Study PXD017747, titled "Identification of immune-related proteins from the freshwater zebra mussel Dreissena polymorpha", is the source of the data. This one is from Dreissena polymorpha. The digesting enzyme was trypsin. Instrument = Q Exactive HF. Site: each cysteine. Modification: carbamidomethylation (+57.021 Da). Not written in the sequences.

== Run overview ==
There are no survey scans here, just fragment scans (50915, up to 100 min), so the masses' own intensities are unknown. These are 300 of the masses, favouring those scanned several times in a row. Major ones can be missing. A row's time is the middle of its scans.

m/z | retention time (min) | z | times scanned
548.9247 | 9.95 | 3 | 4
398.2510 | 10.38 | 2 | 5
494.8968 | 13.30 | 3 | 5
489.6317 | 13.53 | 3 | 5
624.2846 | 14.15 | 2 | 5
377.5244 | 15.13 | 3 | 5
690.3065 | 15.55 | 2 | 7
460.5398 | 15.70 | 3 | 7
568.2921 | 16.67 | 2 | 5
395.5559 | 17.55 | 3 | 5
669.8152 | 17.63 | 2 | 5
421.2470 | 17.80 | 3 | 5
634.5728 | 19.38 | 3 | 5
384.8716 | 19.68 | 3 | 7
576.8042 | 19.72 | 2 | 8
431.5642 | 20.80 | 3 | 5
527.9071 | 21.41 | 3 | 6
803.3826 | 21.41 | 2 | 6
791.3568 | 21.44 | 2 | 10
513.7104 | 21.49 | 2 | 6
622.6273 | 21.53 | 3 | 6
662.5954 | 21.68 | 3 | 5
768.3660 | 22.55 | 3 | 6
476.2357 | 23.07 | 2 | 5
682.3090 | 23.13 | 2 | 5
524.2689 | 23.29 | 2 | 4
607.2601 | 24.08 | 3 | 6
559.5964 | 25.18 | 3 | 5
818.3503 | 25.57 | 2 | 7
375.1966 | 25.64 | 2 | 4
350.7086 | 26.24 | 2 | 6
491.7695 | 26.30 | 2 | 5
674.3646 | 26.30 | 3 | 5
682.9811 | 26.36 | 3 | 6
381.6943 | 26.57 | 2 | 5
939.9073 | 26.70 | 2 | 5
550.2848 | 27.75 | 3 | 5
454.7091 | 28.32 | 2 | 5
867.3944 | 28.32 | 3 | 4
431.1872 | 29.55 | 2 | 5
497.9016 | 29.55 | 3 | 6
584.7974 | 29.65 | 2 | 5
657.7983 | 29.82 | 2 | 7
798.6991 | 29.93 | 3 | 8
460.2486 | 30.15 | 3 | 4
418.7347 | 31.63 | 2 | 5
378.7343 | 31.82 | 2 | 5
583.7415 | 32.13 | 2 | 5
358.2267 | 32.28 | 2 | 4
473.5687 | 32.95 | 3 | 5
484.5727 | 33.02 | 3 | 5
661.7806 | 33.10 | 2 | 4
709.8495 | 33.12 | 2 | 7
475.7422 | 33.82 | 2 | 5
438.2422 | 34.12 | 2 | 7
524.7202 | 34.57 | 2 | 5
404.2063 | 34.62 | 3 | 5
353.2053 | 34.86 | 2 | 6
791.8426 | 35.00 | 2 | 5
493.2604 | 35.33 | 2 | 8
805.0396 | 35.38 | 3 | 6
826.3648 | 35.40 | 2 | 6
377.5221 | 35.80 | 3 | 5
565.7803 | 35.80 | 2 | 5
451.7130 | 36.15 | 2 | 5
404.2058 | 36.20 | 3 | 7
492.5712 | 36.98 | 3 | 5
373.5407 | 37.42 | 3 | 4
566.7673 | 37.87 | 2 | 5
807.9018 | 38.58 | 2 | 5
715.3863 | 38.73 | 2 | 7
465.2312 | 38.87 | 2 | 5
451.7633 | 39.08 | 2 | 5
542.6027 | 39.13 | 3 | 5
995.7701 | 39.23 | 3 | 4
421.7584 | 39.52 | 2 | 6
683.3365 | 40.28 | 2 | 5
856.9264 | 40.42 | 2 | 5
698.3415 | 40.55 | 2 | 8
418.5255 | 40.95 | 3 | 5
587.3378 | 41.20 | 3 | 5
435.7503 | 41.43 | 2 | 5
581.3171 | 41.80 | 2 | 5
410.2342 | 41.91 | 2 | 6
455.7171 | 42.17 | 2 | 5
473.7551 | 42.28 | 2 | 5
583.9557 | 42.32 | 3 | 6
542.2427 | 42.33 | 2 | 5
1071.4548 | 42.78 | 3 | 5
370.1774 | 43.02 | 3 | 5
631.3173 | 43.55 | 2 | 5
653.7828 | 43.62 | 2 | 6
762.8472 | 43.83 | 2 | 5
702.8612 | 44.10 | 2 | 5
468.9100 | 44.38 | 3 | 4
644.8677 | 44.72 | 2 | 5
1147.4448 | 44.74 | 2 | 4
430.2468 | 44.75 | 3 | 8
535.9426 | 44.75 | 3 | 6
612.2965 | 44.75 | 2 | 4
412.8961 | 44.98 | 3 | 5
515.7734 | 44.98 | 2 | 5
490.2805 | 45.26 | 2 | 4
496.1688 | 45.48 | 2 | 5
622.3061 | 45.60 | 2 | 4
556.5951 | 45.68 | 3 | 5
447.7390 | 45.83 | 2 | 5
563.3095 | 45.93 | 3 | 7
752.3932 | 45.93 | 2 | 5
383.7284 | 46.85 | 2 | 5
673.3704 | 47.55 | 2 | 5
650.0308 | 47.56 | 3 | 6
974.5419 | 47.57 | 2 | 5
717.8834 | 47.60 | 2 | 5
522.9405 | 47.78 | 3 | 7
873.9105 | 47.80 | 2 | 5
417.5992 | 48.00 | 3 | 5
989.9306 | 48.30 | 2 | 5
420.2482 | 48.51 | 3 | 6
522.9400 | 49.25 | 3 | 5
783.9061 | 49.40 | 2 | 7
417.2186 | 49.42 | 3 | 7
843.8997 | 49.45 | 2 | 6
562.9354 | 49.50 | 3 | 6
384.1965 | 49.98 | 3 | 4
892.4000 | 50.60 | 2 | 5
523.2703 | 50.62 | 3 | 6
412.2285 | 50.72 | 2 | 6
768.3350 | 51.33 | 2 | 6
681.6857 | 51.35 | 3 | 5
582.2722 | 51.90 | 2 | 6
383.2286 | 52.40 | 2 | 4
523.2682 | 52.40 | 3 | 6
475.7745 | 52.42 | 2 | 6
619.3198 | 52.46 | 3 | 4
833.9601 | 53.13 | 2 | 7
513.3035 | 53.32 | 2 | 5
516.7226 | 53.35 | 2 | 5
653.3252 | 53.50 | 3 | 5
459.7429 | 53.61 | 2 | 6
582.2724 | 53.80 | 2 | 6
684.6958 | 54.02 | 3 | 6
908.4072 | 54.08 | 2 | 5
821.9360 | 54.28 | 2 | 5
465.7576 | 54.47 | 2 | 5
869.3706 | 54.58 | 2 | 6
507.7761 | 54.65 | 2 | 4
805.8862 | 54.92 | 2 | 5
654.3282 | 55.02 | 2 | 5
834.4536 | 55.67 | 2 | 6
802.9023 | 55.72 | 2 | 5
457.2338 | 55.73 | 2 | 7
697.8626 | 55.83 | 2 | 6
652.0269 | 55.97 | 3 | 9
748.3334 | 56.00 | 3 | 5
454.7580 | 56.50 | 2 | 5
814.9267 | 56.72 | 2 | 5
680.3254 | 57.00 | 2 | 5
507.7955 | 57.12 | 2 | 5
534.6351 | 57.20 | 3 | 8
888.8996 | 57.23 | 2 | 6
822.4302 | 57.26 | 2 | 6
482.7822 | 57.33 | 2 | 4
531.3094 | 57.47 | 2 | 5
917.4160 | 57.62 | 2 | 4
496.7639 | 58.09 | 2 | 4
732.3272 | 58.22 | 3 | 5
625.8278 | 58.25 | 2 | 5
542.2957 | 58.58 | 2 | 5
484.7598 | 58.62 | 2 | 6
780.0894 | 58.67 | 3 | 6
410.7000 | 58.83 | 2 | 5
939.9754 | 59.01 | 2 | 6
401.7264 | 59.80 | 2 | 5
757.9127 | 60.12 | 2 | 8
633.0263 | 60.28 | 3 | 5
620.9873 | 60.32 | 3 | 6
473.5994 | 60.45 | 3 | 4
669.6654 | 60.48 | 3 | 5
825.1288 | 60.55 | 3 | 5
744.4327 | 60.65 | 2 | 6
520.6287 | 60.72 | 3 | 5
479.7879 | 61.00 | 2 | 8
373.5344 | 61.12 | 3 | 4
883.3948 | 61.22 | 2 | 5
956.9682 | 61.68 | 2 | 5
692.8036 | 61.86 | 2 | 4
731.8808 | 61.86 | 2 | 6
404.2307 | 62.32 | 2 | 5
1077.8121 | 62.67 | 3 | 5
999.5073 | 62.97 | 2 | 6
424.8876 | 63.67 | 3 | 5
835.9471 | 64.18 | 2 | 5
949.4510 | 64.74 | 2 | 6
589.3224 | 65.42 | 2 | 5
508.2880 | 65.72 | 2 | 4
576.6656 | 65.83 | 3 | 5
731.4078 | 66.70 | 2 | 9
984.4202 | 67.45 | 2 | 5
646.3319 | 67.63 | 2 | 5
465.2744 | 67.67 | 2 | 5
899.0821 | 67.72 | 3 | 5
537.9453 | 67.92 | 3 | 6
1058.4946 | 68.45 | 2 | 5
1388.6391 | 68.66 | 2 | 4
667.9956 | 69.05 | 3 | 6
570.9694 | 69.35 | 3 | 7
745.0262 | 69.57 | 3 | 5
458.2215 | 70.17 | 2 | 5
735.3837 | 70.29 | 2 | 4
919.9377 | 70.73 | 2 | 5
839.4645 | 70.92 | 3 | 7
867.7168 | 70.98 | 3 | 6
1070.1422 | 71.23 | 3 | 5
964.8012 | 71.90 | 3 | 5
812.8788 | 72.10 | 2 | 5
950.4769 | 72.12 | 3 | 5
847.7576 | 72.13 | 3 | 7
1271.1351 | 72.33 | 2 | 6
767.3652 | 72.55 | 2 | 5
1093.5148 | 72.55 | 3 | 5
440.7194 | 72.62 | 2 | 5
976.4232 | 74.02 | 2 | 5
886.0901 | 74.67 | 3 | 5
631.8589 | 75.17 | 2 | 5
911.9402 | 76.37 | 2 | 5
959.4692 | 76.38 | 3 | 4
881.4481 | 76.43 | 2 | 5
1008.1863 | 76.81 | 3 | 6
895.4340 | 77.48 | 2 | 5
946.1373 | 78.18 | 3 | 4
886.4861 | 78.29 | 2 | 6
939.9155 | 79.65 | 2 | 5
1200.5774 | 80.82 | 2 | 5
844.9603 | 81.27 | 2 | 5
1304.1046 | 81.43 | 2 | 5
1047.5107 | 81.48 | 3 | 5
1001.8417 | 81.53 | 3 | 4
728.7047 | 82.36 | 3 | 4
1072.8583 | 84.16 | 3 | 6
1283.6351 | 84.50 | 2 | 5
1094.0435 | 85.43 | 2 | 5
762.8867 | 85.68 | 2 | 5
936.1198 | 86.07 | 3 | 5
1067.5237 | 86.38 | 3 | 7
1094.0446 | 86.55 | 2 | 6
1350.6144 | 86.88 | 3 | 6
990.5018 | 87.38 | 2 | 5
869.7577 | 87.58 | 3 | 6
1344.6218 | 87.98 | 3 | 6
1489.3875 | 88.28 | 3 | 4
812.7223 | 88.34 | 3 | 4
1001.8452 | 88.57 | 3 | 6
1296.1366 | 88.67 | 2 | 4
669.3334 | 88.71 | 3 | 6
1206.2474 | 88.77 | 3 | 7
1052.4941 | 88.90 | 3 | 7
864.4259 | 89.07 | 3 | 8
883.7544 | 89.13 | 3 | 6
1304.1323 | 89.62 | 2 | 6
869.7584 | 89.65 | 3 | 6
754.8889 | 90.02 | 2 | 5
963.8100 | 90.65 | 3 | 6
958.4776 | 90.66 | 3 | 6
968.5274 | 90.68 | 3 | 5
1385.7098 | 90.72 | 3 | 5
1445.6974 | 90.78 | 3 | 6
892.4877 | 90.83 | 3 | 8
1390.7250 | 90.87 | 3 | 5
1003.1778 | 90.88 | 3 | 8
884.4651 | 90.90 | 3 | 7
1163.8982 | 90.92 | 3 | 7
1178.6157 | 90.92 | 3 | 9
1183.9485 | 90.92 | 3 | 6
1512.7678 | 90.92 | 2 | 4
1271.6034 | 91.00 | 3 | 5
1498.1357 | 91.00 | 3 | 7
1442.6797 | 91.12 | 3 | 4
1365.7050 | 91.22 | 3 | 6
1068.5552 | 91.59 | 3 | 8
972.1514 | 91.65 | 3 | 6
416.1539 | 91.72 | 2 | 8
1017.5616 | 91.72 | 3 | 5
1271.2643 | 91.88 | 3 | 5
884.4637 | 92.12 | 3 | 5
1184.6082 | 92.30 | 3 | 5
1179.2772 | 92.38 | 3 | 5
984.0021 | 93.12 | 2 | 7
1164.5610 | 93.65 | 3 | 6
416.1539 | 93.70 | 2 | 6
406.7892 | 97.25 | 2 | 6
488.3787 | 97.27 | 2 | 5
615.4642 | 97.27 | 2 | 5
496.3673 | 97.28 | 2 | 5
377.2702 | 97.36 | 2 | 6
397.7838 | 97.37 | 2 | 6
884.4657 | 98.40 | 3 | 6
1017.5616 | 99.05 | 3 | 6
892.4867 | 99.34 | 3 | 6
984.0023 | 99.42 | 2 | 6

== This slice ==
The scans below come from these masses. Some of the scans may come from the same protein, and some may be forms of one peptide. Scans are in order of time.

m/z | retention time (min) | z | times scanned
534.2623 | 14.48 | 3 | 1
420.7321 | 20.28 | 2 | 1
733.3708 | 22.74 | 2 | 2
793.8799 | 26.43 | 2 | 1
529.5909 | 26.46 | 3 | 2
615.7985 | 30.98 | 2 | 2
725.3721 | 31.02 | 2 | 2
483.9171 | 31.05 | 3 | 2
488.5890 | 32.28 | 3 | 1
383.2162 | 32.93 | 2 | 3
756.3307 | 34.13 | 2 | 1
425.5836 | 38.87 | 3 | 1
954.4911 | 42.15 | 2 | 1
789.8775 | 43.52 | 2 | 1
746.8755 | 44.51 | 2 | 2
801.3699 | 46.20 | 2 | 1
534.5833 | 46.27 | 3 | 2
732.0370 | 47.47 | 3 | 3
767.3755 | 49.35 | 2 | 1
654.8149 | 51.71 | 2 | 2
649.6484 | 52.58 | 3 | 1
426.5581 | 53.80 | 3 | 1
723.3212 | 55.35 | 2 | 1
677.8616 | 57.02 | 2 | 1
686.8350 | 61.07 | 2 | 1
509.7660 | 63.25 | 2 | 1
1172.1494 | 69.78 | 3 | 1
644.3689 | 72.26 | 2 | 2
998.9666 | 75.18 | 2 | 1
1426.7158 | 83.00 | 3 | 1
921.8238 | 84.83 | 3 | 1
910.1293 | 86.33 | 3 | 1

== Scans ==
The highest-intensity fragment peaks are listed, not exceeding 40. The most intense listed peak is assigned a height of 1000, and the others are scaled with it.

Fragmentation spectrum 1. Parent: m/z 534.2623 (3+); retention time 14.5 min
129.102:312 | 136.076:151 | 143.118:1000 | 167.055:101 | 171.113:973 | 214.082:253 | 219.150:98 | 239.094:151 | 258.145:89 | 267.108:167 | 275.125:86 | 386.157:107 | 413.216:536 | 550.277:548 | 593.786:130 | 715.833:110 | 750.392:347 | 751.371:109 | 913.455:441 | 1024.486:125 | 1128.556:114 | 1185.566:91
Peptide candidates:
  VAASSGSQYSIHHEK | very high, 99%
Protein: Drebrin-like protein (DPMN_098382, A0A9D4R6M6)
Assignments: [(143.118, "a2"), (171.113, "b2"), (550.277, "y4"), (413.216, "y3"), (913.455, "y7"), (750.392, "y6"), (129.102, "y1-H2O"), (267.108, "internal HE"), (136.076, "immonium Y"), (1024.486, "y8-NH3"), (1128.556, "y9"), (715.833, "y13(2+)"), (1185.566, "y10"), (258.145, "y2-H2O"), (275.125, "internal HH")]

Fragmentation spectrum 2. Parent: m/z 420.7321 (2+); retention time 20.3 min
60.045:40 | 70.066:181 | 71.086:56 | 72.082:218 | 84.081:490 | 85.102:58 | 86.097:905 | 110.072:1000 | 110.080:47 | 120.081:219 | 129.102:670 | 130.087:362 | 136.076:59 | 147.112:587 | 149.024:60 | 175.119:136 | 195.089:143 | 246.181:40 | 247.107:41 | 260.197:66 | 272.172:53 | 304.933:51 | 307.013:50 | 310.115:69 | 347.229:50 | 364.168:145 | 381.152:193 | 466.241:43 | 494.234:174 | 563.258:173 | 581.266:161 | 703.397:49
Peptide candidates:
  HGDAISLK | very high, 99%
Protein: Uncharacterized protein (DPMN_054790, A0A9D4CR22)
Assignments: [(110.072, "immonium H"), (86.097, "immonium L/I"), (129.102, "y1-H2O"), (147.112, "y1"), (84.081, "immonium K-NH3"), (130.087, "y1-NH3"), (381.152, "b4"), (494.234, "b5"), (563.258, "b6-H2O"), (581.266, "b6"), (195.089, "b2"), (310.115, "b3"), (260.197, "y2"), (347.229, "y3"), (703.397, "y7"), (466.241, "a5"), (60.045, "immonium S")]

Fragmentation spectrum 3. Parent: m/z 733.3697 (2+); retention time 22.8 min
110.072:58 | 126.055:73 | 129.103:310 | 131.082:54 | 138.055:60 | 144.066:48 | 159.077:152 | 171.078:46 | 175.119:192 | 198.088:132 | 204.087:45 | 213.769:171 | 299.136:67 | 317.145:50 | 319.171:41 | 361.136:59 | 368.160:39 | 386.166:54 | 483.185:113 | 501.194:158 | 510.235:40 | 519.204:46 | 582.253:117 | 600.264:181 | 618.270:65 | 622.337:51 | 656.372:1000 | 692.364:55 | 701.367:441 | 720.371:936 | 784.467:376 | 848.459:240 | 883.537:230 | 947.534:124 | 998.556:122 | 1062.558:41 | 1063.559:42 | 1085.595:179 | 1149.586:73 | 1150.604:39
Peptide candidates:
  GTGTSDVKPLTM(ox)SR | very high, 99%
Protein: a variant or close relative of Fibrinogen C-terminal domain-containing protein (DPMN_051349, A0A9D4CHP6)
Assignments: [(656.372, "y6-CH4SO"), (720.371, "y6"), (701.367, "prec-CH4SO(2+)"), (784.467, "y7-CH4SO"), (848.459, "y7"), (883.537, "y8-CH4SO"), (175.119, "y1"), (600.264, "b7-H2O"), (1085.595, "y10-CH4SO"), (501.194, "b6-H2O"), (159.077, "b2"), (198.088, "b3-H2O"), (947.534, "y8"), (998.556, "y9-CH4SO"), (1149.586, "y10"), (299.136, "b4-H2O"), (618.270, "b7"), (361.136, "internal GTSD"), (131.082, "a2"), (386.166, "b5-H2O"), (317.145, "b4"), (519.204, "b6"), (1063.559, "y9 M+1"), (1062.558, "y9"), (510.235, "y4")]

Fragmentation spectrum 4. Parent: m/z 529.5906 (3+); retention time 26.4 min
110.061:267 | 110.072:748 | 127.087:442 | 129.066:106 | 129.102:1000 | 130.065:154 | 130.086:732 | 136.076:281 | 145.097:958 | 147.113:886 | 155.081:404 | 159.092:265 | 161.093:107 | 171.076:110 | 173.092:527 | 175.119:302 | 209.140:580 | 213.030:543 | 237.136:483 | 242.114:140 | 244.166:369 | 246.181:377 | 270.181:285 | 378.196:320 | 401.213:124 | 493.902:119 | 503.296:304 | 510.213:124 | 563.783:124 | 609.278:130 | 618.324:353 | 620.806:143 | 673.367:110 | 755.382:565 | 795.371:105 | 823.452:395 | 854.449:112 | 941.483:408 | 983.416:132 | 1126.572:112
Peptide candidates:
  ATSSNGQSVHDAWVK | very high, 99%
Protein: Fibrinogen C-terminal domain-containing protein (DPMN_051349, A0A9D4CHP6)
Assignments: [(129.102, "y1-H2O"), (145.097, "a2"), (147.113, "y1"), (110.072, "immonium H"), (130.086, "y1-NH3"), (209.140, "internal VH-CO"), (755.382, "y6"), (173.092, "b2"), (237.136, "internal VH"), (941.483, "y8"), (155.081, "b2-H2O"), (246.181, "y2"), (618.324, "y5"), (378.196, "y6(2+)"), (503.296, "y4"), (159.092, "immonium W"), (620.806, "y11(2+)"), (242.114, "b3-H2O"), (563.783, "y10(2+)"), (1126.572, "y10"), (854.449, "y7")]

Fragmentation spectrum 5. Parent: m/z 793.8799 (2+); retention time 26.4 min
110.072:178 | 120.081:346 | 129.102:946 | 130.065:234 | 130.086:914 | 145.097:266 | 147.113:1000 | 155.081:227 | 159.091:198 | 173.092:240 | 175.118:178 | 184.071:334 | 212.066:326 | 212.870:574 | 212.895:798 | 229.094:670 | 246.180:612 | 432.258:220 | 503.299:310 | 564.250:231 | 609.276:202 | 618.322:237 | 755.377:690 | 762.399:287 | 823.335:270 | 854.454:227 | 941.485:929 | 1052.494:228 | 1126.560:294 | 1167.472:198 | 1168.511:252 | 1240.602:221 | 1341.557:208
Same neutral mass as scan 4, at another charge and at about the same time. Shared peaks include that scan's y1, y2, y4, y5, y6, y7, y8 and y10.
Peptide candidates:
  ATSSNGQSVHDAWVK | very high, 99%
Protein: Fibrinogen C-terminal domain-containing protein (DPMN_051349, A0A9D4CHP6)
Assignments: [(147.113, "y1"), (129.102, "y1-H2O"), (941.485, "y8"), (130.086, "y1-NH3"), (755.377, "y6"), (246.180, "y2"), (503.299, "y4"), (1126.560, "y10"), (145.097, "a2"), (173.092, "b2"), (618.322, "y5"), (854.454, "y7"), (155.081, "b2-H2O"), (1240.602, "y11"), (432.258, "y3"), (1341.557, "b13"), (159.091, "immonium W"), (110.072, "immonium H")]

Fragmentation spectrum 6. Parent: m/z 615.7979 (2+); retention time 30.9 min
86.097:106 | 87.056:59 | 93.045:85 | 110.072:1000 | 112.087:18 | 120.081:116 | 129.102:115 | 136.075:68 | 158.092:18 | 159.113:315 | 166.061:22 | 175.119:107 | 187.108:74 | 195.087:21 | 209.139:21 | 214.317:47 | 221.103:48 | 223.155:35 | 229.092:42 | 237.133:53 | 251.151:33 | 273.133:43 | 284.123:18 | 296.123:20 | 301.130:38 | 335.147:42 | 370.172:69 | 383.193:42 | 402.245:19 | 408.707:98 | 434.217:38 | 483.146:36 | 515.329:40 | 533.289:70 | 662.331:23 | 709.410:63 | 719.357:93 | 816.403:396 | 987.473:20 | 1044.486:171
Peptide candidates:
  SVGGNPGEVVCR | very high, 99%
Protein: UspA domain-containing protein (DPMN_004528, A0A9D4MRG4)
Assignments: [(816.403, "y7"), (159.113, "a2"), (1044.486, "y10"), (175.119, "y1"), (408.707, "y7(2+)"), (719.357, "y6"), (187.108, "b2"), (533.289, "y4"), (87.056, "immonium N"), (229.092, "internal GGN"), (383.193, "internal PGEV"), (335.147, "y2"), (434.217, "y3"), (662.331, "y5"), (987.473, "y9"), (112.087, "immonium R-NH3"), (158.092, "y1-NH3"), (284.123, "internal PGE")]

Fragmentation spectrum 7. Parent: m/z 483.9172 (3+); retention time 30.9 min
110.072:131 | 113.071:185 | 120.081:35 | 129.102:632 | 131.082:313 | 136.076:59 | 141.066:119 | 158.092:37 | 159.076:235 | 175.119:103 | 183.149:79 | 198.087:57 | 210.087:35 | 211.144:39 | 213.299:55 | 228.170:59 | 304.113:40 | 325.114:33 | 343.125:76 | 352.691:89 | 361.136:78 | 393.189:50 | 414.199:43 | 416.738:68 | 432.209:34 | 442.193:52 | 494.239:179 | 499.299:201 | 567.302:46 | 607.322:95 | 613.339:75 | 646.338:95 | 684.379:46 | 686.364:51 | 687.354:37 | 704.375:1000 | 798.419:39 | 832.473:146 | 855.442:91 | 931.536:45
Relative to scan 3, this peptide measures about 16.00 Da lighter. The peaks in common include scan 3's b2 and y1. Moved by the same mass: scan 3's y4 to 494.239, y6 to 704.375, y7 to 832.473, y8 to 931.536.
Peptide candidates:
  GTGTSDVKPLTMSR | very high, 99%
Protein: a variant or close relative of Fibrinogen C-terminal domain-containing protein (DPMN_051349, A0A9D4CHP6)
Assignments: [(704.375, "y6"), (131.082, "a2"), (159.076, "b2"), (494.239, "y4"), (832.473, "y7"), (141.066, "b2-H2O"), (175.119, "y1"), (646.338, "y12(2+)"), (607.322, "y5"), (352.691, "y6(2+)"), (183.149, "internal PL-CO"), (361.136, "internal GTSD"), (416.738, "y7(2+)"), (228.170, "internal VK"), (198.087, "b3-H2O"), (686.364, "y6-H2O"), (393.189, "y3"), (567.302, "y10(2+)"), (931.536, "y8"), (304.113, "internal TSD"), (211.144, "internal PL"), (687.354, "y6-NH3"), (158.092, "y1-NH3")]

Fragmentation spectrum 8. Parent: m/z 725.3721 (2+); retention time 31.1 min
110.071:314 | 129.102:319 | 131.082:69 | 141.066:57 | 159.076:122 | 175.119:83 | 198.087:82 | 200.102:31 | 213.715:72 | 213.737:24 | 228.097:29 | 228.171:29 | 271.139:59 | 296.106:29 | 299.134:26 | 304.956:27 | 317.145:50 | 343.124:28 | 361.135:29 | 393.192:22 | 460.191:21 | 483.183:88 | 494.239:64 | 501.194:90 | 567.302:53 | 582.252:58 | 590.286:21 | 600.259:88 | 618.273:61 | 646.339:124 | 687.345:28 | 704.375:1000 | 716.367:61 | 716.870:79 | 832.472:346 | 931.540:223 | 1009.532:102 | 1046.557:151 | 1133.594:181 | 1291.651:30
The same neutral mass as scan 7, at another charge and at about the same time. Recurring here: scan 7's y1, y3, y4, y6, y7, y8, y10(2+) and y12(2+).
Peptide candidates:
  GTGTSDVKPLTMSR | very high, 99%
Protein: a variant or close relative of Fibrinogen C-terminal domain-containing protein (DPMN_051349, A0A9D4CHP6)
Assignments: [(704.375, "y6"), (832.472, "y7"), (931.540, "y8"), (1133.594, "y10"), (1046.557, "y9"), (646.339, "y12(2+)"), (159.076, "b2"), (501.194, "b6-H2O"), (600.259, "b7-H2O"), (175.119, "y1"), (198.087, "b3-H2O"), (716.870, "prec-H2O(2+) M+1"), (131.082, "a2"), (494.239, "y4"), (618.273, "b7"), (716.367, "prec-H2O(2+)"), (141.066, "b2-H2O"), (567.302, "y10(2+)"), (317.145, "b4"), (1291.651, "y12"), (361.135, "internal GTSD"), (228.171, "internal VK"), (687.345, "y6-NH3"), (299.134, "b4-H2O"), (393.192, "y3")]

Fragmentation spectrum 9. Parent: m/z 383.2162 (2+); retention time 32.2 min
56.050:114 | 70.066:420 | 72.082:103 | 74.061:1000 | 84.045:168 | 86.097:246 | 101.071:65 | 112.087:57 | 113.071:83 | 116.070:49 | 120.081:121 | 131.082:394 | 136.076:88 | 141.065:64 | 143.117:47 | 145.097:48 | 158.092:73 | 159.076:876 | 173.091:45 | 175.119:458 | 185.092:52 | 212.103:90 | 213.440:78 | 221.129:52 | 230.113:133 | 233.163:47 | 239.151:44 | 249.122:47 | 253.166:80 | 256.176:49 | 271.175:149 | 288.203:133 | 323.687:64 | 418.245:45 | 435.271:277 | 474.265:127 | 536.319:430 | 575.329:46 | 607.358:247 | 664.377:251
Peptide candidates:
  TGATFIR | very high, 99%
Protein: Uncharacterized protein (DPMN_096613, A0A9D4LA69)
Assignments: [(74.061, "a1"), (159.076, "b2"), (175.119, "y1"), (536.319, "y4"), (131.082, "a2"), (435.271, "y3"), (664.377, "y6"), (607.358, "y5"), (86.097, "immonium L/I"), (271.175, "y2-NH3"), (230.113, "b3"), (288.203, "y2"), (120.081, "immonium F"), (212.103, "b3-H2O"), (158.092, "y1-NH3"), (141.065, "b2-H2O"), (323.687, "y6-H2O(2+)"), (112.087, "immonium R-NH3"), (221.129, "internal TF-CO"), (145.097, "internal AT-CO"), (249.122, "internal TF"), (418.245, "y3-NH3"), (173.091, "internal AT")]

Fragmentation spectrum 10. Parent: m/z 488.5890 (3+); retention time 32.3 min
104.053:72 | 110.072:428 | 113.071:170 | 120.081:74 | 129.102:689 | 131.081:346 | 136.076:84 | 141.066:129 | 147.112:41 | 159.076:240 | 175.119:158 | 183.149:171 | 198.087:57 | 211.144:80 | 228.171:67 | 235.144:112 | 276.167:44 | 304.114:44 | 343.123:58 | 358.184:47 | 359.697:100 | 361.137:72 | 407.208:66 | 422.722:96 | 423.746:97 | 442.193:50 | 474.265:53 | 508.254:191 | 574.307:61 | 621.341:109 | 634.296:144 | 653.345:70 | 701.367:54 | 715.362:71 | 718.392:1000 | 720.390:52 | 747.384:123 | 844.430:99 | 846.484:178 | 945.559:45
Against scan 7, the neutral mass is about 14.02 Da heavier. Recurring here: scan 7's b2. Moved by the same mass, divided by the ion's charge: that scan's y3 to 407.208, y4 to 508.254, y5 to 621.341, y6 to 718.392, y6(2+) to 359.697.
Peptide candidates:
  GTGTSDVKPLTMSR(me) | low, 50%
Protein: a variant or close relative of Fibrinogen C-terminal domain-containing protein (DPMN_051349, A0A9D4CHP6), if the peptide is right
Assignments: [(718.392, "y6"), (131.081, "a2"), (159.076, "b2"), (508.254, "y4"), (846.484, "y7"), (183.149, "internal PL-CO"), (141.066, "b2-H2O"), (621.341, "y5"), (359.697, "y6(2+)"), (423.746, "y7(2+)"), (211.144, "internal PL"), (104.053, "immonium M"), (361.137, "internal GTSD"), (653.345, "y12(2+)"), (228.171, "internal VK"), (407.208, "y3"), (574.307, "y10(2+)"), (198.087, "b3-H2O"), (701.367, "y6-NH3"), (945.559, "y8"), (276.167, "y2"), (304.114, "internal TSD")]

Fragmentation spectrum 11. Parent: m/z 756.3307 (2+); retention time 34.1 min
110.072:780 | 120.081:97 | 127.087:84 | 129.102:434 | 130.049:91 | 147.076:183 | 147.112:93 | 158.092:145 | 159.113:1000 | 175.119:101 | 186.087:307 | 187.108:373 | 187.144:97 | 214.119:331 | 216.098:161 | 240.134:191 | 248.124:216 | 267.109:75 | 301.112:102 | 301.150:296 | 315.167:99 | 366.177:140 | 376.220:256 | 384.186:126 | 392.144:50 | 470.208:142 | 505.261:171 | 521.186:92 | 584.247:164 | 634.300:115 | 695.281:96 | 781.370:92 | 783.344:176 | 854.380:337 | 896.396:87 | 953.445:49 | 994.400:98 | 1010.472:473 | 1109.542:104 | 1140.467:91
Peptide candidates:
  SVNADEDFEEKTQ | very high, 99%
Protein: threonine--tRNA ligase (DPMN_048285, A0A9D4DAY6)
Assignments: [(159.113, "a2"), (187.108, "b2"), (301.150, "b3"), (376.220, "y3"), (248.124, "y2"), (147.076, "y1"), (505.261, "y4"), (634.300, "y5"), (301.112, "internal NAD"), (120.081, "immonium F"), (521.186, "internal EDFE"), (781.370, "y6"), (130.049, "y1-NH3"), (1140.467, "y9"), (896.396, "y7"), (392.144, "internal EDF")]
Probable co-eluting peptide: VNTSVGVAAQNCYK, 2+, precursor 755.87. Ions: y1 147.112, b2 214.119, b3 315.167, y3 470.208, y4 584.247, y6 783.344, y7 854.380, y8 953.445, y9 1010.472, y10 1109.542

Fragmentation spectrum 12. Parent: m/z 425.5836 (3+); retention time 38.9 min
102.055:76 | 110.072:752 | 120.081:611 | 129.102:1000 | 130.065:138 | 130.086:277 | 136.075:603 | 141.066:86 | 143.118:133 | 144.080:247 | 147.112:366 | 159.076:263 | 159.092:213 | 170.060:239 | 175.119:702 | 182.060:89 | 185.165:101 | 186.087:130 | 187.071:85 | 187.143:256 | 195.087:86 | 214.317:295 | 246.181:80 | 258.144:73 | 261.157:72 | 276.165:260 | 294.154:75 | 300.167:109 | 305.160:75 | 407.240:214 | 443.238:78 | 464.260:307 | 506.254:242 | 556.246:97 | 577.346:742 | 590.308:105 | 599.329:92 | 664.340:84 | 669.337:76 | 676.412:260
Peptide candidates:
  KVYAHVLAAFR | very high, 99%
Protein: Arrestin C-terminal-like domain-containing protein (DPMN_134151, A0A9D4FWQ1)
Assignments: [(110.072, "immonium H"), (577.346, "y5"), (175.119, "y1"), (120.081, "immonium F"), (136.075, "immonium Y"), (464.260, "y4"), (676.412, "y6"), (407.240, "y7(2+)"), (300.167, "b5(2+)"), (599.329, "b5"), (305.160, "y2-NH3")]

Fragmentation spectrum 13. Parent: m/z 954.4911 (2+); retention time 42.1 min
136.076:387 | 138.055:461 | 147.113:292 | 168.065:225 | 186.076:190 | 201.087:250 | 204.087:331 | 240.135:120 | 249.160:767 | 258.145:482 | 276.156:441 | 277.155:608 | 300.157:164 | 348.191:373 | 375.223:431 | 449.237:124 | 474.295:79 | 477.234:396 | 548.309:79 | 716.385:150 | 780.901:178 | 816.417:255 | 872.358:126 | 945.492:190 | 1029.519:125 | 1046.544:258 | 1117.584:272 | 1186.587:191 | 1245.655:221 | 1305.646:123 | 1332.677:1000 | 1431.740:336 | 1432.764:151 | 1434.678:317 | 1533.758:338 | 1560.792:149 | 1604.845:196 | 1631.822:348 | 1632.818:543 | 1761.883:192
Peptide candidates:
  YLAEVSQATARDEVVEK | very high, 99%
Protein: 14-3-3 domain-containing protein (DPMN_187485, A0A9D4I938)
Assignments: [(1332.677, "y12"), (249.160, "a2"), (277.155, "b2"), (1632.818, "b15"), (258.145, "y2-H2O"), (276.156, "y2"), (375.223, "y3"), (477.234, "b4"), (136.076, "immonium Y"), (348.191, "b3"), (1631.822, "y15"), (1533.758, "b14"), (1431.740, "y13"), (1434.678, "b13"), (147.113, "y1"), (1117.584, "y10"), (1046.544, "y9"), (816.417, "y15(2+)"), (201.087, "internal AE"), (1245.655, "y11"), (1761.883, "b16"), (945.492, "y8"), (780.901, "y14(2+)"), (300.157, "internal AEV"), (716.385, "y13(2+)"), (1560.792, "y14"), (1029.519, "y9-NH3"), (449.237, "a4"), (1305.646, "b12"), (474.295, "y4")]

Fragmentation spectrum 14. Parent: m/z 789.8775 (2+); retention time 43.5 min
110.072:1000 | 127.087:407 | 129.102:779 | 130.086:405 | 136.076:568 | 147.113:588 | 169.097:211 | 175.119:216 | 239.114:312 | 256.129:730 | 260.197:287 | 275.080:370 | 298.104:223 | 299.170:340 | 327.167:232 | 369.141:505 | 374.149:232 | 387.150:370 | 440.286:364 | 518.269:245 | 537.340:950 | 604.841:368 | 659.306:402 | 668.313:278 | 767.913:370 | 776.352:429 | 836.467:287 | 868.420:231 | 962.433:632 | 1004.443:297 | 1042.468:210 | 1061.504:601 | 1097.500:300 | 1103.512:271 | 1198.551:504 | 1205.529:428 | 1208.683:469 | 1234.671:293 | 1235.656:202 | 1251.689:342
Peptide candidates: unidentified

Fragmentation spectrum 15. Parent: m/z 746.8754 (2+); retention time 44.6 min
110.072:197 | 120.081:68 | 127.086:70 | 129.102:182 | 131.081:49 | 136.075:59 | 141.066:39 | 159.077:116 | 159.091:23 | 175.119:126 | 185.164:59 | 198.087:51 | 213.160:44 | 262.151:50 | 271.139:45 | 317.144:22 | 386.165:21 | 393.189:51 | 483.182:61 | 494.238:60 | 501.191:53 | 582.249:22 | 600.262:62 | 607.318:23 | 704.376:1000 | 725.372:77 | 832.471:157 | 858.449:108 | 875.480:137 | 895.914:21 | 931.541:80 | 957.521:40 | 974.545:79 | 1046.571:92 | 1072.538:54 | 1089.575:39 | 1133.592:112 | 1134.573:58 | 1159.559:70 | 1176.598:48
Relative to scan 7, this peptide measures about 43.01 Da heavier. Recurring here: scan 7's b2, y1, y3, y4, y5 and y6. Shifted by that mass: that scan's y7 to 875.480, y8 to 974.545.
Peptide candidates:
  GTGTSDVK(carb)PLTMSR | high, 90%
Protein: a variant or close relative of Fibrinogen C-terminal domain-containing protein (DPMN_051349, A0A9D4CHP6)
Assignments: [(704.376, "y6"), (875.480, "y7"), (175.119, "y1"), (159.077, "b2"), (858.449, "y7-NH3"), (974.545, "y8"), (1159.559, "y10-NH3"), (600.262, "b7-H2O"), (494.238, "y4"), (1072.538, "y9-NH3"), (501.191, "b6-H2O"), (198.087, "b3-H2O"), (393.189, "y3"), (262.151, "y2"), (131.081, "a2"), (1176.598, "y10"), (957.521, "y8-NH3"), (141.066, "b2-H2O"), (1089.575, "y9"), (607.318, "y5"), (317.144, "b4"), (386.165, "b5-H2O")]

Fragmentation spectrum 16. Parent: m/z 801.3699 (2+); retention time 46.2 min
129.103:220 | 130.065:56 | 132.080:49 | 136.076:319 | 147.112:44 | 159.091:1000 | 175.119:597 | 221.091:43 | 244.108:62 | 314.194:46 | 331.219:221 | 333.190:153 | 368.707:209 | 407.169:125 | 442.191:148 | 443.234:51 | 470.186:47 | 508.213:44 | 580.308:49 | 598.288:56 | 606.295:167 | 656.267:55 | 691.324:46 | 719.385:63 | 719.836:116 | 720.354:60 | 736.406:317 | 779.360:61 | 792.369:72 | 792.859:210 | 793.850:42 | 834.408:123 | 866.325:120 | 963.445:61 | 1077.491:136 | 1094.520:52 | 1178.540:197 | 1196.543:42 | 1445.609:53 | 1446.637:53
Peptide candidates:
  YGWTNEDIYERR | very high, 99%
Protein: C-type lectin domain-containing protein (DPMN_099167, A0A9D4R663)
Assignments: [(159.091, "immonium W"), (175.119, "y1"), (136.076, "immonium Y"), (736.406, "y5"), (331.219, "y2"), (792.859, "prec-NH3(2+)"), (1178.540, "y9-NH3"), (606.295, "y4-NH3"), (1077.491, "y8-NH3"), (407.169, "b3"), (834.408, "y6-NH3"), (866.325, "b7"), (719.836, "y11(2+)"), (792.369, "prec-H2O(2+)"), (719.385, "y5-NH3"), (244.108, "internal GW"), (963.445, "y7-NH3"), (598.288, "y9(2+)"), (1094.520, "y8"), (443.234, "y3-NH3"), (691.324, "y10(2+)"), (314.194, "y2-NH3"), (508.213, "b4"), (221.091, "b2")]

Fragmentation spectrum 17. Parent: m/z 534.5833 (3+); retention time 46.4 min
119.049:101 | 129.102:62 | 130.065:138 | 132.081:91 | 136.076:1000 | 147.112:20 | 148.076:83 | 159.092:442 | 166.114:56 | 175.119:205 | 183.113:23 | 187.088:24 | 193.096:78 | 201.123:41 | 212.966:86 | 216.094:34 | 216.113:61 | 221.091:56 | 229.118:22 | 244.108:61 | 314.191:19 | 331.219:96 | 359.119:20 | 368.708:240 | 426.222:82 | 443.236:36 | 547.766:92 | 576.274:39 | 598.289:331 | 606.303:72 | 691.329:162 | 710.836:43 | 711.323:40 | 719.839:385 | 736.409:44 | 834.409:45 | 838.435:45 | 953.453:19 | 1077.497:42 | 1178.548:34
Same neutral mass as scan 16, at another charge and at about the same time. Shared peaks include that scan's b2, y1, y2, y5, y9(2+), y10(2+) and y11(2+).
Peptide candidates:
  YGWTNEDIYERR | very high, 99%
Protein: C-type lectin domain-containing protein (DPMN_099167, A0A9D4R663)
Assignments: [(136.076, "immonium Y"), (159.092, "immonium W"), (719.839, "y11(2+)"), (598.289, "y9(2+)"), (368.708, "y5(2+)"), (175.119, "y1"), (691.329, "y10(2+)"), (331.219, "y2"), (547.766, "y8(2+)"), (426.222, "y6(2+)"), (193.096, "a2"), (606.303, "y4-NH3"), (244.108, "internal GW"), (216.113, "internal GW-CO"), (166.114, "y2(2+)"), (221.091, "b2"), (834.409, "y6-NH3"), (736.409, "y5"), (710.836, "y11-H2O(2+)"), (1077.497, "y8-NH3"), (201.123, "internal DI-CO"), (711.323, "y11-NH3(2+)"), (443.236, "y3-NH3"), (1178.548, "y9-NH3"), (229.118, "internal DI"), (359.119, "internal NED"), (314.191, "y2-NH3")]

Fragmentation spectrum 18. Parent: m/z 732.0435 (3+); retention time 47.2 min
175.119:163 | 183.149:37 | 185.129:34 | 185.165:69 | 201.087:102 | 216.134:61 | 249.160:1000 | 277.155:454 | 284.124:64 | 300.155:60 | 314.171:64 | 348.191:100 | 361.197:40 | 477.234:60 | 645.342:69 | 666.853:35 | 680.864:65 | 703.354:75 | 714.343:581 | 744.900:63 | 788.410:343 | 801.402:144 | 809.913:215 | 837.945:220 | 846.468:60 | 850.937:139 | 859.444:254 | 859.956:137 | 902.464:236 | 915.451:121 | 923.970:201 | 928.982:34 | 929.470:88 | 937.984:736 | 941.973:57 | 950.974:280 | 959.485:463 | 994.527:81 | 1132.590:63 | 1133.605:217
Peptide candidates: unassigned

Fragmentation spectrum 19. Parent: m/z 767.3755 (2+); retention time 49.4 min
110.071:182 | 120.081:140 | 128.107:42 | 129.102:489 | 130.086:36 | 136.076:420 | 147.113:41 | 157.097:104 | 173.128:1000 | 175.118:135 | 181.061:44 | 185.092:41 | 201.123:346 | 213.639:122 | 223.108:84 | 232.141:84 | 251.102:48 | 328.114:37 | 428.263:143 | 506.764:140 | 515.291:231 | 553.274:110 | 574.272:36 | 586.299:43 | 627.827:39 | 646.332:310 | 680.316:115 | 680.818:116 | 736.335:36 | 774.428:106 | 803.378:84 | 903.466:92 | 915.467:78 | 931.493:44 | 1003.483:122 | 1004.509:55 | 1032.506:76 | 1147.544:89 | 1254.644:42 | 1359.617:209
Peptide candidates: no reliable match

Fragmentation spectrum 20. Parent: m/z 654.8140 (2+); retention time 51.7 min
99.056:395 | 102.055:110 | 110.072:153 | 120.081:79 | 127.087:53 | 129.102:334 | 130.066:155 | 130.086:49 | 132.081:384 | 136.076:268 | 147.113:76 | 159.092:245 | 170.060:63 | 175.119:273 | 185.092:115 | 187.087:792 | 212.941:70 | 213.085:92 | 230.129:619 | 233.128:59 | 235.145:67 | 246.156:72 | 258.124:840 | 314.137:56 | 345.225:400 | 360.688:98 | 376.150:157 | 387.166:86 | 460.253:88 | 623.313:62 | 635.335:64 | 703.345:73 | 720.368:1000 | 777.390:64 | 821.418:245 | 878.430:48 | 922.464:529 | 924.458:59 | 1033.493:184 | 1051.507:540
Peptide candidates:
  AWETTPYDVAR | very high, 99%
Protein: threonine--tRNA ligase (DPMN_048285, A0A9D4DAY6)
Assignments: [(720.368, "y6"), (258.124, "b2"), (230.129, "a2"), (1051.507, "y9"), (922.464, "y8"), (345.225, "y3"), (175.119, "y1"), (136.076, "immonium Y"), (821.418, "y7"), (159.092, "immonium W"), (1033.493, "y9-H2O"), (376.150, "internal PYD"), (102.055, "immonium E"), (360.688, "y6(2+)"), (460.253, "y4"), (387.166, "b3"), (703.345, "y6-NH3"), (246.156, "y2"), (623.313, "y5")]

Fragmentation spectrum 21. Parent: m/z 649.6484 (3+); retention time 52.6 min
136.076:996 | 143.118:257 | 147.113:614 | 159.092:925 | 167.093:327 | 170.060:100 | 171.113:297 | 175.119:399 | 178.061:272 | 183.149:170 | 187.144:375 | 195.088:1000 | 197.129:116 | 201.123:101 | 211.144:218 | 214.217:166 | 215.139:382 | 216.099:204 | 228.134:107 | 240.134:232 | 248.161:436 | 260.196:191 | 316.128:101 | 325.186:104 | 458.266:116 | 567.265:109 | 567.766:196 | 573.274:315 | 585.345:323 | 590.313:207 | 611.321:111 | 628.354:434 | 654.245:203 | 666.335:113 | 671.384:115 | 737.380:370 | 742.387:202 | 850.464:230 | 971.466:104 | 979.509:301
Peptide candidates:
  GHTNEDKWEIFNEVTK | very high, 99%
Protein: a variant or close relative of EF-hand domain-containing protein (DPMN_034142, A0A9D4M6Z6)
Assignments: [(195.088, "b2"), (159.092, "immonium W"), (147.113, "y1"), (248.161, "y2"), (737.380, "y6"), (167.093, "a2"), (979.509, "y8"), (850.464, "y7"), (590.313, "y5"), (216.099, "internal TN"), (654.245, "b6"), (458.266, "y4-H2O"), (316.128, "internal WE"), (201.123, "internal VT")]

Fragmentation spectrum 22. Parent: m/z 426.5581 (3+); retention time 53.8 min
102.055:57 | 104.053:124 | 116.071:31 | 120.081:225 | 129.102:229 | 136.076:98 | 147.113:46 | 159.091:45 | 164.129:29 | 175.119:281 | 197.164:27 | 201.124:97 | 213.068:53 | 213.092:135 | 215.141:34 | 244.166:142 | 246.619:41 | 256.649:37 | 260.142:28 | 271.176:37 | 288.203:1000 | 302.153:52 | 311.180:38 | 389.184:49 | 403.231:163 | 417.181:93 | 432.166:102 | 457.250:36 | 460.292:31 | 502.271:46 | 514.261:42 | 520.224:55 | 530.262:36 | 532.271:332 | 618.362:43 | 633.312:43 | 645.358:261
Peptide candidates:
  MKEMILEDLR | very high, 99%
Protein: EF-hand domain-containing protein (DPMN_034142, A0A9D4M6Z6)
Assignments: [(288.203, "y2"), (532.271, "y4"), (175.119, "y1"), (645.358, "y5"), (403.231, "y3"), (104.053, "immonium M"), (102.055, "immonium E"), (520.224, "b4"), (389.184, "b3"), (502.271, "internal KEMI"), (633.312, "b5"), (514.261, "y4-H2O"), (271.176, "y2-NH3"), (260.142, "b2")]

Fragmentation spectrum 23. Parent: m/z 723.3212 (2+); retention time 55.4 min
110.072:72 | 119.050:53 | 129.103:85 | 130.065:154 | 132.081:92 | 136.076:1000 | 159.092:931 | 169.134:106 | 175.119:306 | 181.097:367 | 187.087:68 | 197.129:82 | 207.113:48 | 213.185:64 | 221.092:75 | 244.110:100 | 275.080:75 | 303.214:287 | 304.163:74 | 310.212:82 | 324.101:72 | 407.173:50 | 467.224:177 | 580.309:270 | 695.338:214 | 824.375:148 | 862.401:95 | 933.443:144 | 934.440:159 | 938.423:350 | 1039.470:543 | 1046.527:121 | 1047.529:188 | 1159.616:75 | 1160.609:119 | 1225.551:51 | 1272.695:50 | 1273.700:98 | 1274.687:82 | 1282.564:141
Compared with scan 16, this peptide measures about 156.10 Da lighter. The peaks in common include that scan's b2, b3 and y1. Moved by the same mass: that scan's y5 to 580.309 (y4 here), y8 to 938.423 (y7 here).
Peptide candidates:
  YGWTNEDIYER | very high, 99%
Protein: C-type lectin domain-containing protein (DPMN_099167, A0A9D4R663)
Assignments: [(136.076, "immonium Y"), (159.092, "immonium W"), (1039.470, "y8"), (938.423, "y7"), (175.119, "y1"), (580.309, "y4"), (695.338, "y5"), (467.224, "y3"), (824.375, "y6"), (1282.564, "y10"), (244.110, "internal GW"), (221.092, "b2"), (304.163, "y2"), (1225.551, "y9"), (407.173, "b3")]

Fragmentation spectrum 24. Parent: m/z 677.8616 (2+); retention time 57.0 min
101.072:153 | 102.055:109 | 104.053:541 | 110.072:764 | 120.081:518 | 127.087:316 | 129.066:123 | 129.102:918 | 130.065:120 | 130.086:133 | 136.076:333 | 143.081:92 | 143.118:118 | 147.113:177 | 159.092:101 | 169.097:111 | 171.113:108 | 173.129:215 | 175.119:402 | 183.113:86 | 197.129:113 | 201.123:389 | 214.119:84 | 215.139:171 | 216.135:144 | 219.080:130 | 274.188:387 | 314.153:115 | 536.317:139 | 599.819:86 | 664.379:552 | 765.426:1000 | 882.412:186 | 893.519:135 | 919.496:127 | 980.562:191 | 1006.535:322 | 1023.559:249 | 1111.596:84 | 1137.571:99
Peptide candidates: no confident match

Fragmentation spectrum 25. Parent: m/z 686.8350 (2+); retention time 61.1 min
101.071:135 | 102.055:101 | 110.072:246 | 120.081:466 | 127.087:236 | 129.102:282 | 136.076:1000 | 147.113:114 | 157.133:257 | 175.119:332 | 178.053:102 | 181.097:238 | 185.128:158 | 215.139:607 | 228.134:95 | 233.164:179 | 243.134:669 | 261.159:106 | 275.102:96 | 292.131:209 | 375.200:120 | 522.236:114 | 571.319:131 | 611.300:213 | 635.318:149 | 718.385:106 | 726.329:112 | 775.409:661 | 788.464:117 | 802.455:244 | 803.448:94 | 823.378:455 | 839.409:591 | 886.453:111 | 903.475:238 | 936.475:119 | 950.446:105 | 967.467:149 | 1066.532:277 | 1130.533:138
Peptide candidates:
  LEYQGFLM(ox)AER | very high, 99%
Protein: Uncharacterized protein (DPMN_096613, A0A9D4LA69)
Assignments: [(136.076, "immonium Y"), (243.134, "b2"), (775.409, "y7-CH4SO"), (215.139, "a2"), (839.409, "y7"), (120.081, "immonium F"), (175.119, "y1"), (1066.532, "y9-CH4SO"), (903.475, "y8-CH4SO"), (292.131, "internal YQ"), (233.164, "internal FL-CO"), (967.467, "y8"), (635.318, "y5"), (1130.533, "y9"), (101.071, "immonium Q"), (571.319, "y5-CH4SO"), (375.200, "y3"), (522.236, "y4"), (718.385, "y6-CH4SO"), (261.159, "internal FL"), (950.446, "y8-NH3"), (102.055, "immonium E")]

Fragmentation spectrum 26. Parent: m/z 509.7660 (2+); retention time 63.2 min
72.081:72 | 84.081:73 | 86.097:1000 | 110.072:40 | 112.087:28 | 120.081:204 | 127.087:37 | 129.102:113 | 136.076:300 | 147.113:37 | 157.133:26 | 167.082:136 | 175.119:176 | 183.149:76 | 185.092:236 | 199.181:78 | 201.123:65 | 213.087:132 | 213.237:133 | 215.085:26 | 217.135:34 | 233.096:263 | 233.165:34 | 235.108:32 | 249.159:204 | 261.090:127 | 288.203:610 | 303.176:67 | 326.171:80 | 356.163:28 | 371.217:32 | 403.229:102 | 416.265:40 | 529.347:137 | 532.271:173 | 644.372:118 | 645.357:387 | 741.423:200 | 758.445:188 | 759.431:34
Relative to scan 22, this peptide measures about 259.14 Da lighter. The peaks in common include that scan's y1, y2, y3, y4 and y5. Shifted by that mass: scan 22's b4 to 261.090 (b2 here).
Peptide candidates:
  EMILEDLR | very high, 99%
Protein: EF-hand domain-containing protein (DPMN_034142, A0A9D4M6Z6)
Assignments: [(86.097, "immonium L/I"), (288.203, "y2"), (645.357, "y5"), (233.096, "a2"), (758.445, "y6"), (175.119, "y1"), (532.271, "y4"), (261.090, "b2"), (403.229, "y3"), (112.087, "immonium R-NH3"), (356.163, "b3-H2O")]

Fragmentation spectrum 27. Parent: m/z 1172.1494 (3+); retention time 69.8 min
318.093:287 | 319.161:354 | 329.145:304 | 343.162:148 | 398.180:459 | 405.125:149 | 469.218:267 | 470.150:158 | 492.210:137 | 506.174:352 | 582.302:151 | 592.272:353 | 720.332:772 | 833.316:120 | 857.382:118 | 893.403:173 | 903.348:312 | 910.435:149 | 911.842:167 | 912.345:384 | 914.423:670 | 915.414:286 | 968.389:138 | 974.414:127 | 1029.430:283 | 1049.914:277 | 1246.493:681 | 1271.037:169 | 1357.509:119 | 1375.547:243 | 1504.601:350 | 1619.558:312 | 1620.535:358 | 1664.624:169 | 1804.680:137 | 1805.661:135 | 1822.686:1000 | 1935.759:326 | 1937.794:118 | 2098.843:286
Peptide candidates: no reliable match

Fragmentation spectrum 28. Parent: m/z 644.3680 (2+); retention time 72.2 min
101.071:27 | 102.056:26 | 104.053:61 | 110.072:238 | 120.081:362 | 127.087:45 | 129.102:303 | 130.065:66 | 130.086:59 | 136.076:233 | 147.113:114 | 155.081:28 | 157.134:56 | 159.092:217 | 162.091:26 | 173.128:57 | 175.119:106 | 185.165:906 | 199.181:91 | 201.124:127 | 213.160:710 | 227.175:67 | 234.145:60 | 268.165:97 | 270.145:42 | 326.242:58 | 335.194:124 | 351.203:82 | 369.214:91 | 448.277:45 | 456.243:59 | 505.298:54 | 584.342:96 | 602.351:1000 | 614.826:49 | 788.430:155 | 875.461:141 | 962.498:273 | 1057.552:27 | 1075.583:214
Peptide candidates:
  VLLSSWPGLTSK | very high, 99%
Protein: Fibrinogen C-terminal domain-containing protein (DPMN_051349, A0A9D4CHP6)
Assignments: [(602.351, "y6"), (185.165, "a2"), (213.160, "b2"), (129.102, "y1-H2O"), (962.498, "y9"), (159.092, "immonium W"), (1075.583, "y10"), (788.430, "y7"), (875.461, "y8"), (201.124, "internal LS"), (335.194, "y3"), (147.113, "y1"), (268.165, "internal PGL"), (584.342, "y6-H2O"), (199.181, "internal LL-CO"), (369.214, "internal PGLT"), (227.175, "internal LL"), (234.145, "y2"), (130.086, "y1-NH3"), (456.243, "internal PGLTS"), (326.242, "b3"), (173.128, "internal LS-CO"), (505.298, "y5"), (448.277, "y4"), (127.087, "internal PG-CO"), (155.081, "internal PG")]

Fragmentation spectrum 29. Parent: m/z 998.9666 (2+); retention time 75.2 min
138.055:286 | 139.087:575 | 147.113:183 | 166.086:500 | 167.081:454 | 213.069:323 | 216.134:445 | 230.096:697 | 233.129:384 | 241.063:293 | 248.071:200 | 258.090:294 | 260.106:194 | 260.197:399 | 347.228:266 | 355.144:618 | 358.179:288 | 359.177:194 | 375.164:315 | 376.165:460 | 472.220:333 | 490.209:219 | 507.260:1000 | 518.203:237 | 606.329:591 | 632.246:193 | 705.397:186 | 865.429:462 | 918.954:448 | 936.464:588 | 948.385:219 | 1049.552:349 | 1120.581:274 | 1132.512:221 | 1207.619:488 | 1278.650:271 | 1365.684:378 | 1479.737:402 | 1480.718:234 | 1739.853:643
Peptide candidates:
  CPPYNSASALACVVCSKI | very high, 99%
Protein: Uncharacterized protein (DPMN_096613, A0A9D4LA69)
Assignments: [(507.260, "y4"), (230.096, "a2"), (1739.853, "y16"), (355.144, "b3"), (606.329, "y5"), (936.464, "y8"), (1207.619, "y11"), (865.429, "y7"), (376.165, "internal CSK"), (918.954, "y17(2+)"), (216.134, "internal SK"), (1479.737, "y14"), (260.197, "y2"), (1365.684, "y13"), (1049.552, "y9"), (472.220, "internal PPYN"), (375.164, "internal PYN"), (258.090, "b2"), (358.179, "internal PPY"), (1120.581, "y10"), (1278.650, "y12"), (347.228, "y3"), (518.203, "b4"), (1132.512, "b11"), (490.209, "a4"), (948.385, "b9"), (248.071, "internal CS"), (359.177, "internal CVV"), (260.106, "internal CV"), (632.246, "b5"), (705.397, "y6")]

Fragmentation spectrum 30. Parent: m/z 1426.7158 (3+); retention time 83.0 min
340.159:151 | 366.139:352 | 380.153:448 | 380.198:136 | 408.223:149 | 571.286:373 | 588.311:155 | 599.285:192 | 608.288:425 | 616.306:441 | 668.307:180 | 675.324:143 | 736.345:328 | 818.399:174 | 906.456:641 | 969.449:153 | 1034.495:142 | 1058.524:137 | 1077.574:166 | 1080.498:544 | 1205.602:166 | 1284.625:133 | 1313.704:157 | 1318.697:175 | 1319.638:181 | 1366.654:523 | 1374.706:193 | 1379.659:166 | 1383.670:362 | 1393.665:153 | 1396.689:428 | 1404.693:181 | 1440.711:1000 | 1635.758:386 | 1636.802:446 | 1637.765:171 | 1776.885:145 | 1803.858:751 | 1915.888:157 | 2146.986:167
Peptide candidates:
  LGPNAYPFFFELPPN(deam)APASVTLQPAPGDTGKPCGVDYELK picked at isotope +2 | very low, 30%
  LGPNAYPFFFELPPNAPASVTLQPAPGDTGKPCGVDYELK picked at isotope +3 | very low, 20%
  LGPNAYPFFFELPPNAPASVTLQ(deam)PAPGDTGKPCGVDYELK picked at isotope +2 | very low, 5%
Protein: Arrestin C-terminal-like domain-containing protein (DPMN_134151, A0A9D4FWQ1), if the peptide is right
Assignments (best match): [(1440.711, "y28(2+)"), (1803.858, "y17"), (1080.498, "y9"), (1366.654, "y12"), (616.306, "b6"), (1396.689, "b12"), (1635.758, "y15"), (1383.670, "y27-NH3(2+)"), (599.285, "b6-NH3"), (668.307, "internal PFFFE"), (818.399, "y15(2+)"), (1379.659, "b12-NH3"), (588.311, "a6"), (340.159, "internal GPNA"), (1776.885, "b16"), (675.324, "y12-NH3(2+)")]

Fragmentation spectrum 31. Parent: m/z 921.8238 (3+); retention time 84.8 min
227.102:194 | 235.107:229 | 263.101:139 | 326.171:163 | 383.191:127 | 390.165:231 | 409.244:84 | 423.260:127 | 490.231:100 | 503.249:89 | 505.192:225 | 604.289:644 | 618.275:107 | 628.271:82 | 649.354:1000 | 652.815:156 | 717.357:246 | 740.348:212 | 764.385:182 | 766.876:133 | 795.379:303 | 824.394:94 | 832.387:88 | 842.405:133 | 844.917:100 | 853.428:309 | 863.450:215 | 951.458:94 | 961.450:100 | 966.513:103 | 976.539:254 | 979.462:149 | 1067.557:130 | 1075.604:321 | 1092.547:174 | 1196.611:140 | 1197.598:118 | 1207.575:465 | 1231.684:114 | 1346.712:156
Peptide candidates:
  DFIDHLTHIDPIDGVVLVDPEYLK | high, 90%
Protein: Arrestin C-terminal-like domain-containing protein (DPMN_134151, A0A9D4FWQ1)
Assignments: [(649.354, "y5"), (604.289, "b10(2+)"), (1207.575, "b10"), (1075.604, "y9"), (795.379, "b14(2+)"), (976.539, "y8"), (390.165, "internal PEY"), (235.107, "a2"), (505.192, "internal DPEY"), (863.450, "y7"), (227.102, "internal PE"), (764.385, "y6"), (1092.547, "b9"), (326.171, "internal IDP"), (652.815, "b11(2+)"), (1346.712, "y12"), (979.462, "b8"), (263.101, "b2"), (766.876, "b13(2+)"), (842.405, "b7"), (423.260, "y3"), (383.191, "internal PIDG"), (1231.684, "y11"), (961.450, "b8-H2O"), (490.231, "b8(2+)"), (844.917, "b15(2+)"), (824.394, "b7-H2O"), (503.249, "internal PEYL"), (628.271, "b5")]

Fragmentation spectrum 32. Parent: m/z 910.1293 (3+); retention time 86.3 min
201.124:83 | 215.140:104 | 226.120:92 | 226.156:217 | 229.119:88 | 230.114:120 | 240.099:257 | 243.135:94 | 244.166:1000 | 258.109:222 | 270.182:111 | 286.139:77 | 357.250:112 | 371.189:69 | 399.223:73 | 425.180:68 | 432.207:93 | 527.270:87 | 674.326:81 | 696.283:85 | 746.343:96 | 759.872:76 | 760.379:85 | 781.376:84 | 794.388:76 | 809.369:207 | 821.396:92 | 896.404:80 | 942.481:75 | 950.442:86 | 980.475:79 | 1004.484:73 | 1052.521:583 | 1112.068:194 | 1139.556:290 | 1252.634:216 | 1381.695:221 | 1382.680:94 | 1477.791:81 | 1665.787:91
Peptide candidates:
  IGVEQELFFFHELSPGSCFFLPK | high, 90%
Protein: threonine--tRNA ligase (DPMN_048285, A0A9D4DAY6)
Assignments: [(244.166, "y2"), (1052.521, "y9"), (1139.556, "y10"), (240.099, "internal EQ-H2O"), (258.109, "internal EQ"), (1381.695, "y12"), (226.156, "y2-H2O"), (1252.634, "y11"), (230.114, "internal EQ-CO"), (357.250, "y3"), (270.182, "b3"), (215.140, "internal EL-CO"), (243.135, "internal EL"), (1665.787, "y14"), (229.119, "internal VE"), (696.283, "internal PGSCFF"), (760.379, "y13(2+) M+1"), (201.124, "internal LS"), (980.475, "y16(2+)"), (286.139, "internal GVE"), (794.388, "y6-NH3"), (759.872, "y13(2+)"), (399.223, "b4")]

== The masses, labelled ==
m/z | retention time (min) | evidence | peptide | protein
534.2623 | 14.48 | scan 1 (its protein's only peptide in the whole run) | VAASSGSQYSIHHEK | Drebrin-like protein (A0A9D4R6M6) (rests on one peptide)
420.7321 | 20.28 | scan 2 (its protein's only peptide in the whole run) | HGDAISLK | Uncharacterized protein (A0A9D4CR22) (rests on one peptide)
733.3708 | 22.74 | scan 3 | GTGTSDVKPLTM(ox)SR | a variant or close relative of Fibrinogen C-terminal domain-containing protein (A0A9D4CHP6)
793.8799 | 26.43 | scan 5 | ATSSNGQSVHDAWVK | Fibrinogen C-terminal domain-containing protein (A0A9D4CHP6)
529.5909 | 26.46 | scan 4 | ATSSNGQSVHDAWVK | Fibrinogen C-terminal domain-containing protein (A0A9D4CHP6)
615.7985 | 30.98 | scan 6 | SVGGNPGEVVCR | UspA domain-containing protein (A0A9D4MRG4)
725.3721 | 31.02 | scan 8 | GTGTSDVKPLTMSR | a variant or close relative of Fibrinogen C-terminal domain-containing protein (A0A9D4CHP6)
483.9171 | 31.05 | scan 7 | GTGTSDVKPLTMSR | a variant or close relative of Fibrinogen C-terminal domain-containing protein (A0A9D4CHP6)
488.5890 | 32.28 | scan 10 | GTGTSDVKPLTMSR(me) (uncertain) | a variant or close relative of Fibrinogen C-terminal domain-containing protein (A0A9D4CHP6), if the peptide is right
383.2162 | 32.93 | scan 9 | TGATFIR | Uncharacterized protein (A0A9D4LA69)
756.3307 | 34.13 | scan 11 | SVNADEDFEEKTQ | threonine--tRNA ligase (A0A9D4DAY6)
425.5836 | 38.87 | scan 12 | KVYAHVLAAFR | Arrestin C-terminal-like domain-containing protein (A0A9D4FWQ1)
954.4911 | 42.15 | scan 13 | YLAEVSQATARDEVVEK | 14-3-3 domain-containing protein (A0A9D4I938)
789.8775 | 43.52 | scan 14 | not assigned | -
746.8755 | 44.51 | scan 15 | GTGTSDVK(carb)PLTMSR | a variant or close relative of Fibrinogen C-terminal domain-containing protein (A0A9D4CHP6)
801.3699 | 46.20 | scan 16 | YGWTNEDIYERR | C-type lectin domain-containing protein (A0A9D4R663)
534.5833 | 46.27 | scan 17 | YGWTNEDIYERR | C-type lectin domain-containing protein (A0A9D4R663)
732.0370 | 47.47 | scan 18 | not assigned | -
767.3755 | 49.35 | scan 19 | not assigned | -
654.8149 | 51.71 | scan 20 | AWETTPYDVAR | threonine--tRNA ligase (A0A9D4DAY6)
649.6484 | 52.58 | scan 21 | GHTNEDKWEIFNEVTK | a variant or close relative of EF-hand domain-containing protein (A0A9D4M6Z6)
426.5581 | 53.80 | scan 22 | MKEMILEDLR | EF-hand domain-containing protein (A0A9D4M6Z6)
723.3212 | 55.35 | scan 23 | YGWTNEDIYER | C-type lectin domain-containing protein (A0A9D4R663)
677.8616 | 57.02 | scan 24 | not assigned | -
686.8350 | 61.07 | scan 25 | LEYQGFLM(ox)AER | Uncharacterized protein (A0A9D4LA69)
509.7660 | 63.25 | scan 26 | EMILEDLR | EF-hand domain-containing protein (A0A9D4M6Z6)
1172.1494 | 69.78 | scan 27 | not assigned | -
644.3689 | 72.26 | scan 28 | VLLSSWPGLTSK | Fibrinogen C-terminal domain-containing protein (A0A9D4CHP6)
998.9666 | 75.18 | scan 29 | CPPYNSASALACVVCSKI | Uncharacterized protein (A0A9D4LA69)
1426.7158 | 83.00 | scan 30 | LGPNAYPFFFELPPN(deam)APASVTLQPAPGDTGKPCGVDYELK picked at isotope +2 (only a guess) | Arrestin C-terminal-like domain-containing protein (A0A9D4FWQ1), if the peptide is right
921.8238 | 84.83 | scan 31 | DFIDHLTHIDPIDGVVLVDPEYLK | Arrestin C-terminal-like domain-containing protein (A0A9D4FWQ1)
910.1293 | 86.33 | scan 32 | IGVEQELFFFHELSPGSCFFLPK | threonine--tRNA ligase (A0A9D4DAY6)

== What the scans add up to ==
- Scans 3, 4, 5, 7, 8, 15 and 28: 3 peptides of Fibrinogen C-terminal domain-containing protein (DPMN_051349, A0A9D4CHP6) or of its close relatives. Scan 10 may belong here too.
- Scans 9, 25 and 29: 3 peptides of Uncharacterized protein (DPMN_096613, A0A9D4LA69). These scans cover residues 43-49, 152-162 and 206-223 of its 223 residues.
- Scans 11, 20 and 32: 3 peptides of threonine--tRNA ligase (DPMN_048285, A0A9D4DAY6). These scans cover residues 72-82, 300-322 and 691-703 of its 703 residues.
- Scans 12 and 31: 2 peptides of Arrestin C-terminal-like domain-containing protein (DPMN_134151, A0A9D4FWQ1). These scans cover residues 28-51 and 54-64 of its 419 residues. Scan 30 may belong here too.
- Scans 16, 17 and 23: 2 peptides of C-type lectin domain-containing protein (DPMN_099167, A0A9D4R663). These scans cover residues 178-189 of its 198 residues.
- Scans 21, 22 and 26: 3 peptides of EF-hand domain-containing protein (DPMN_034142, A0A9D4M6Z6) or of its close relatives.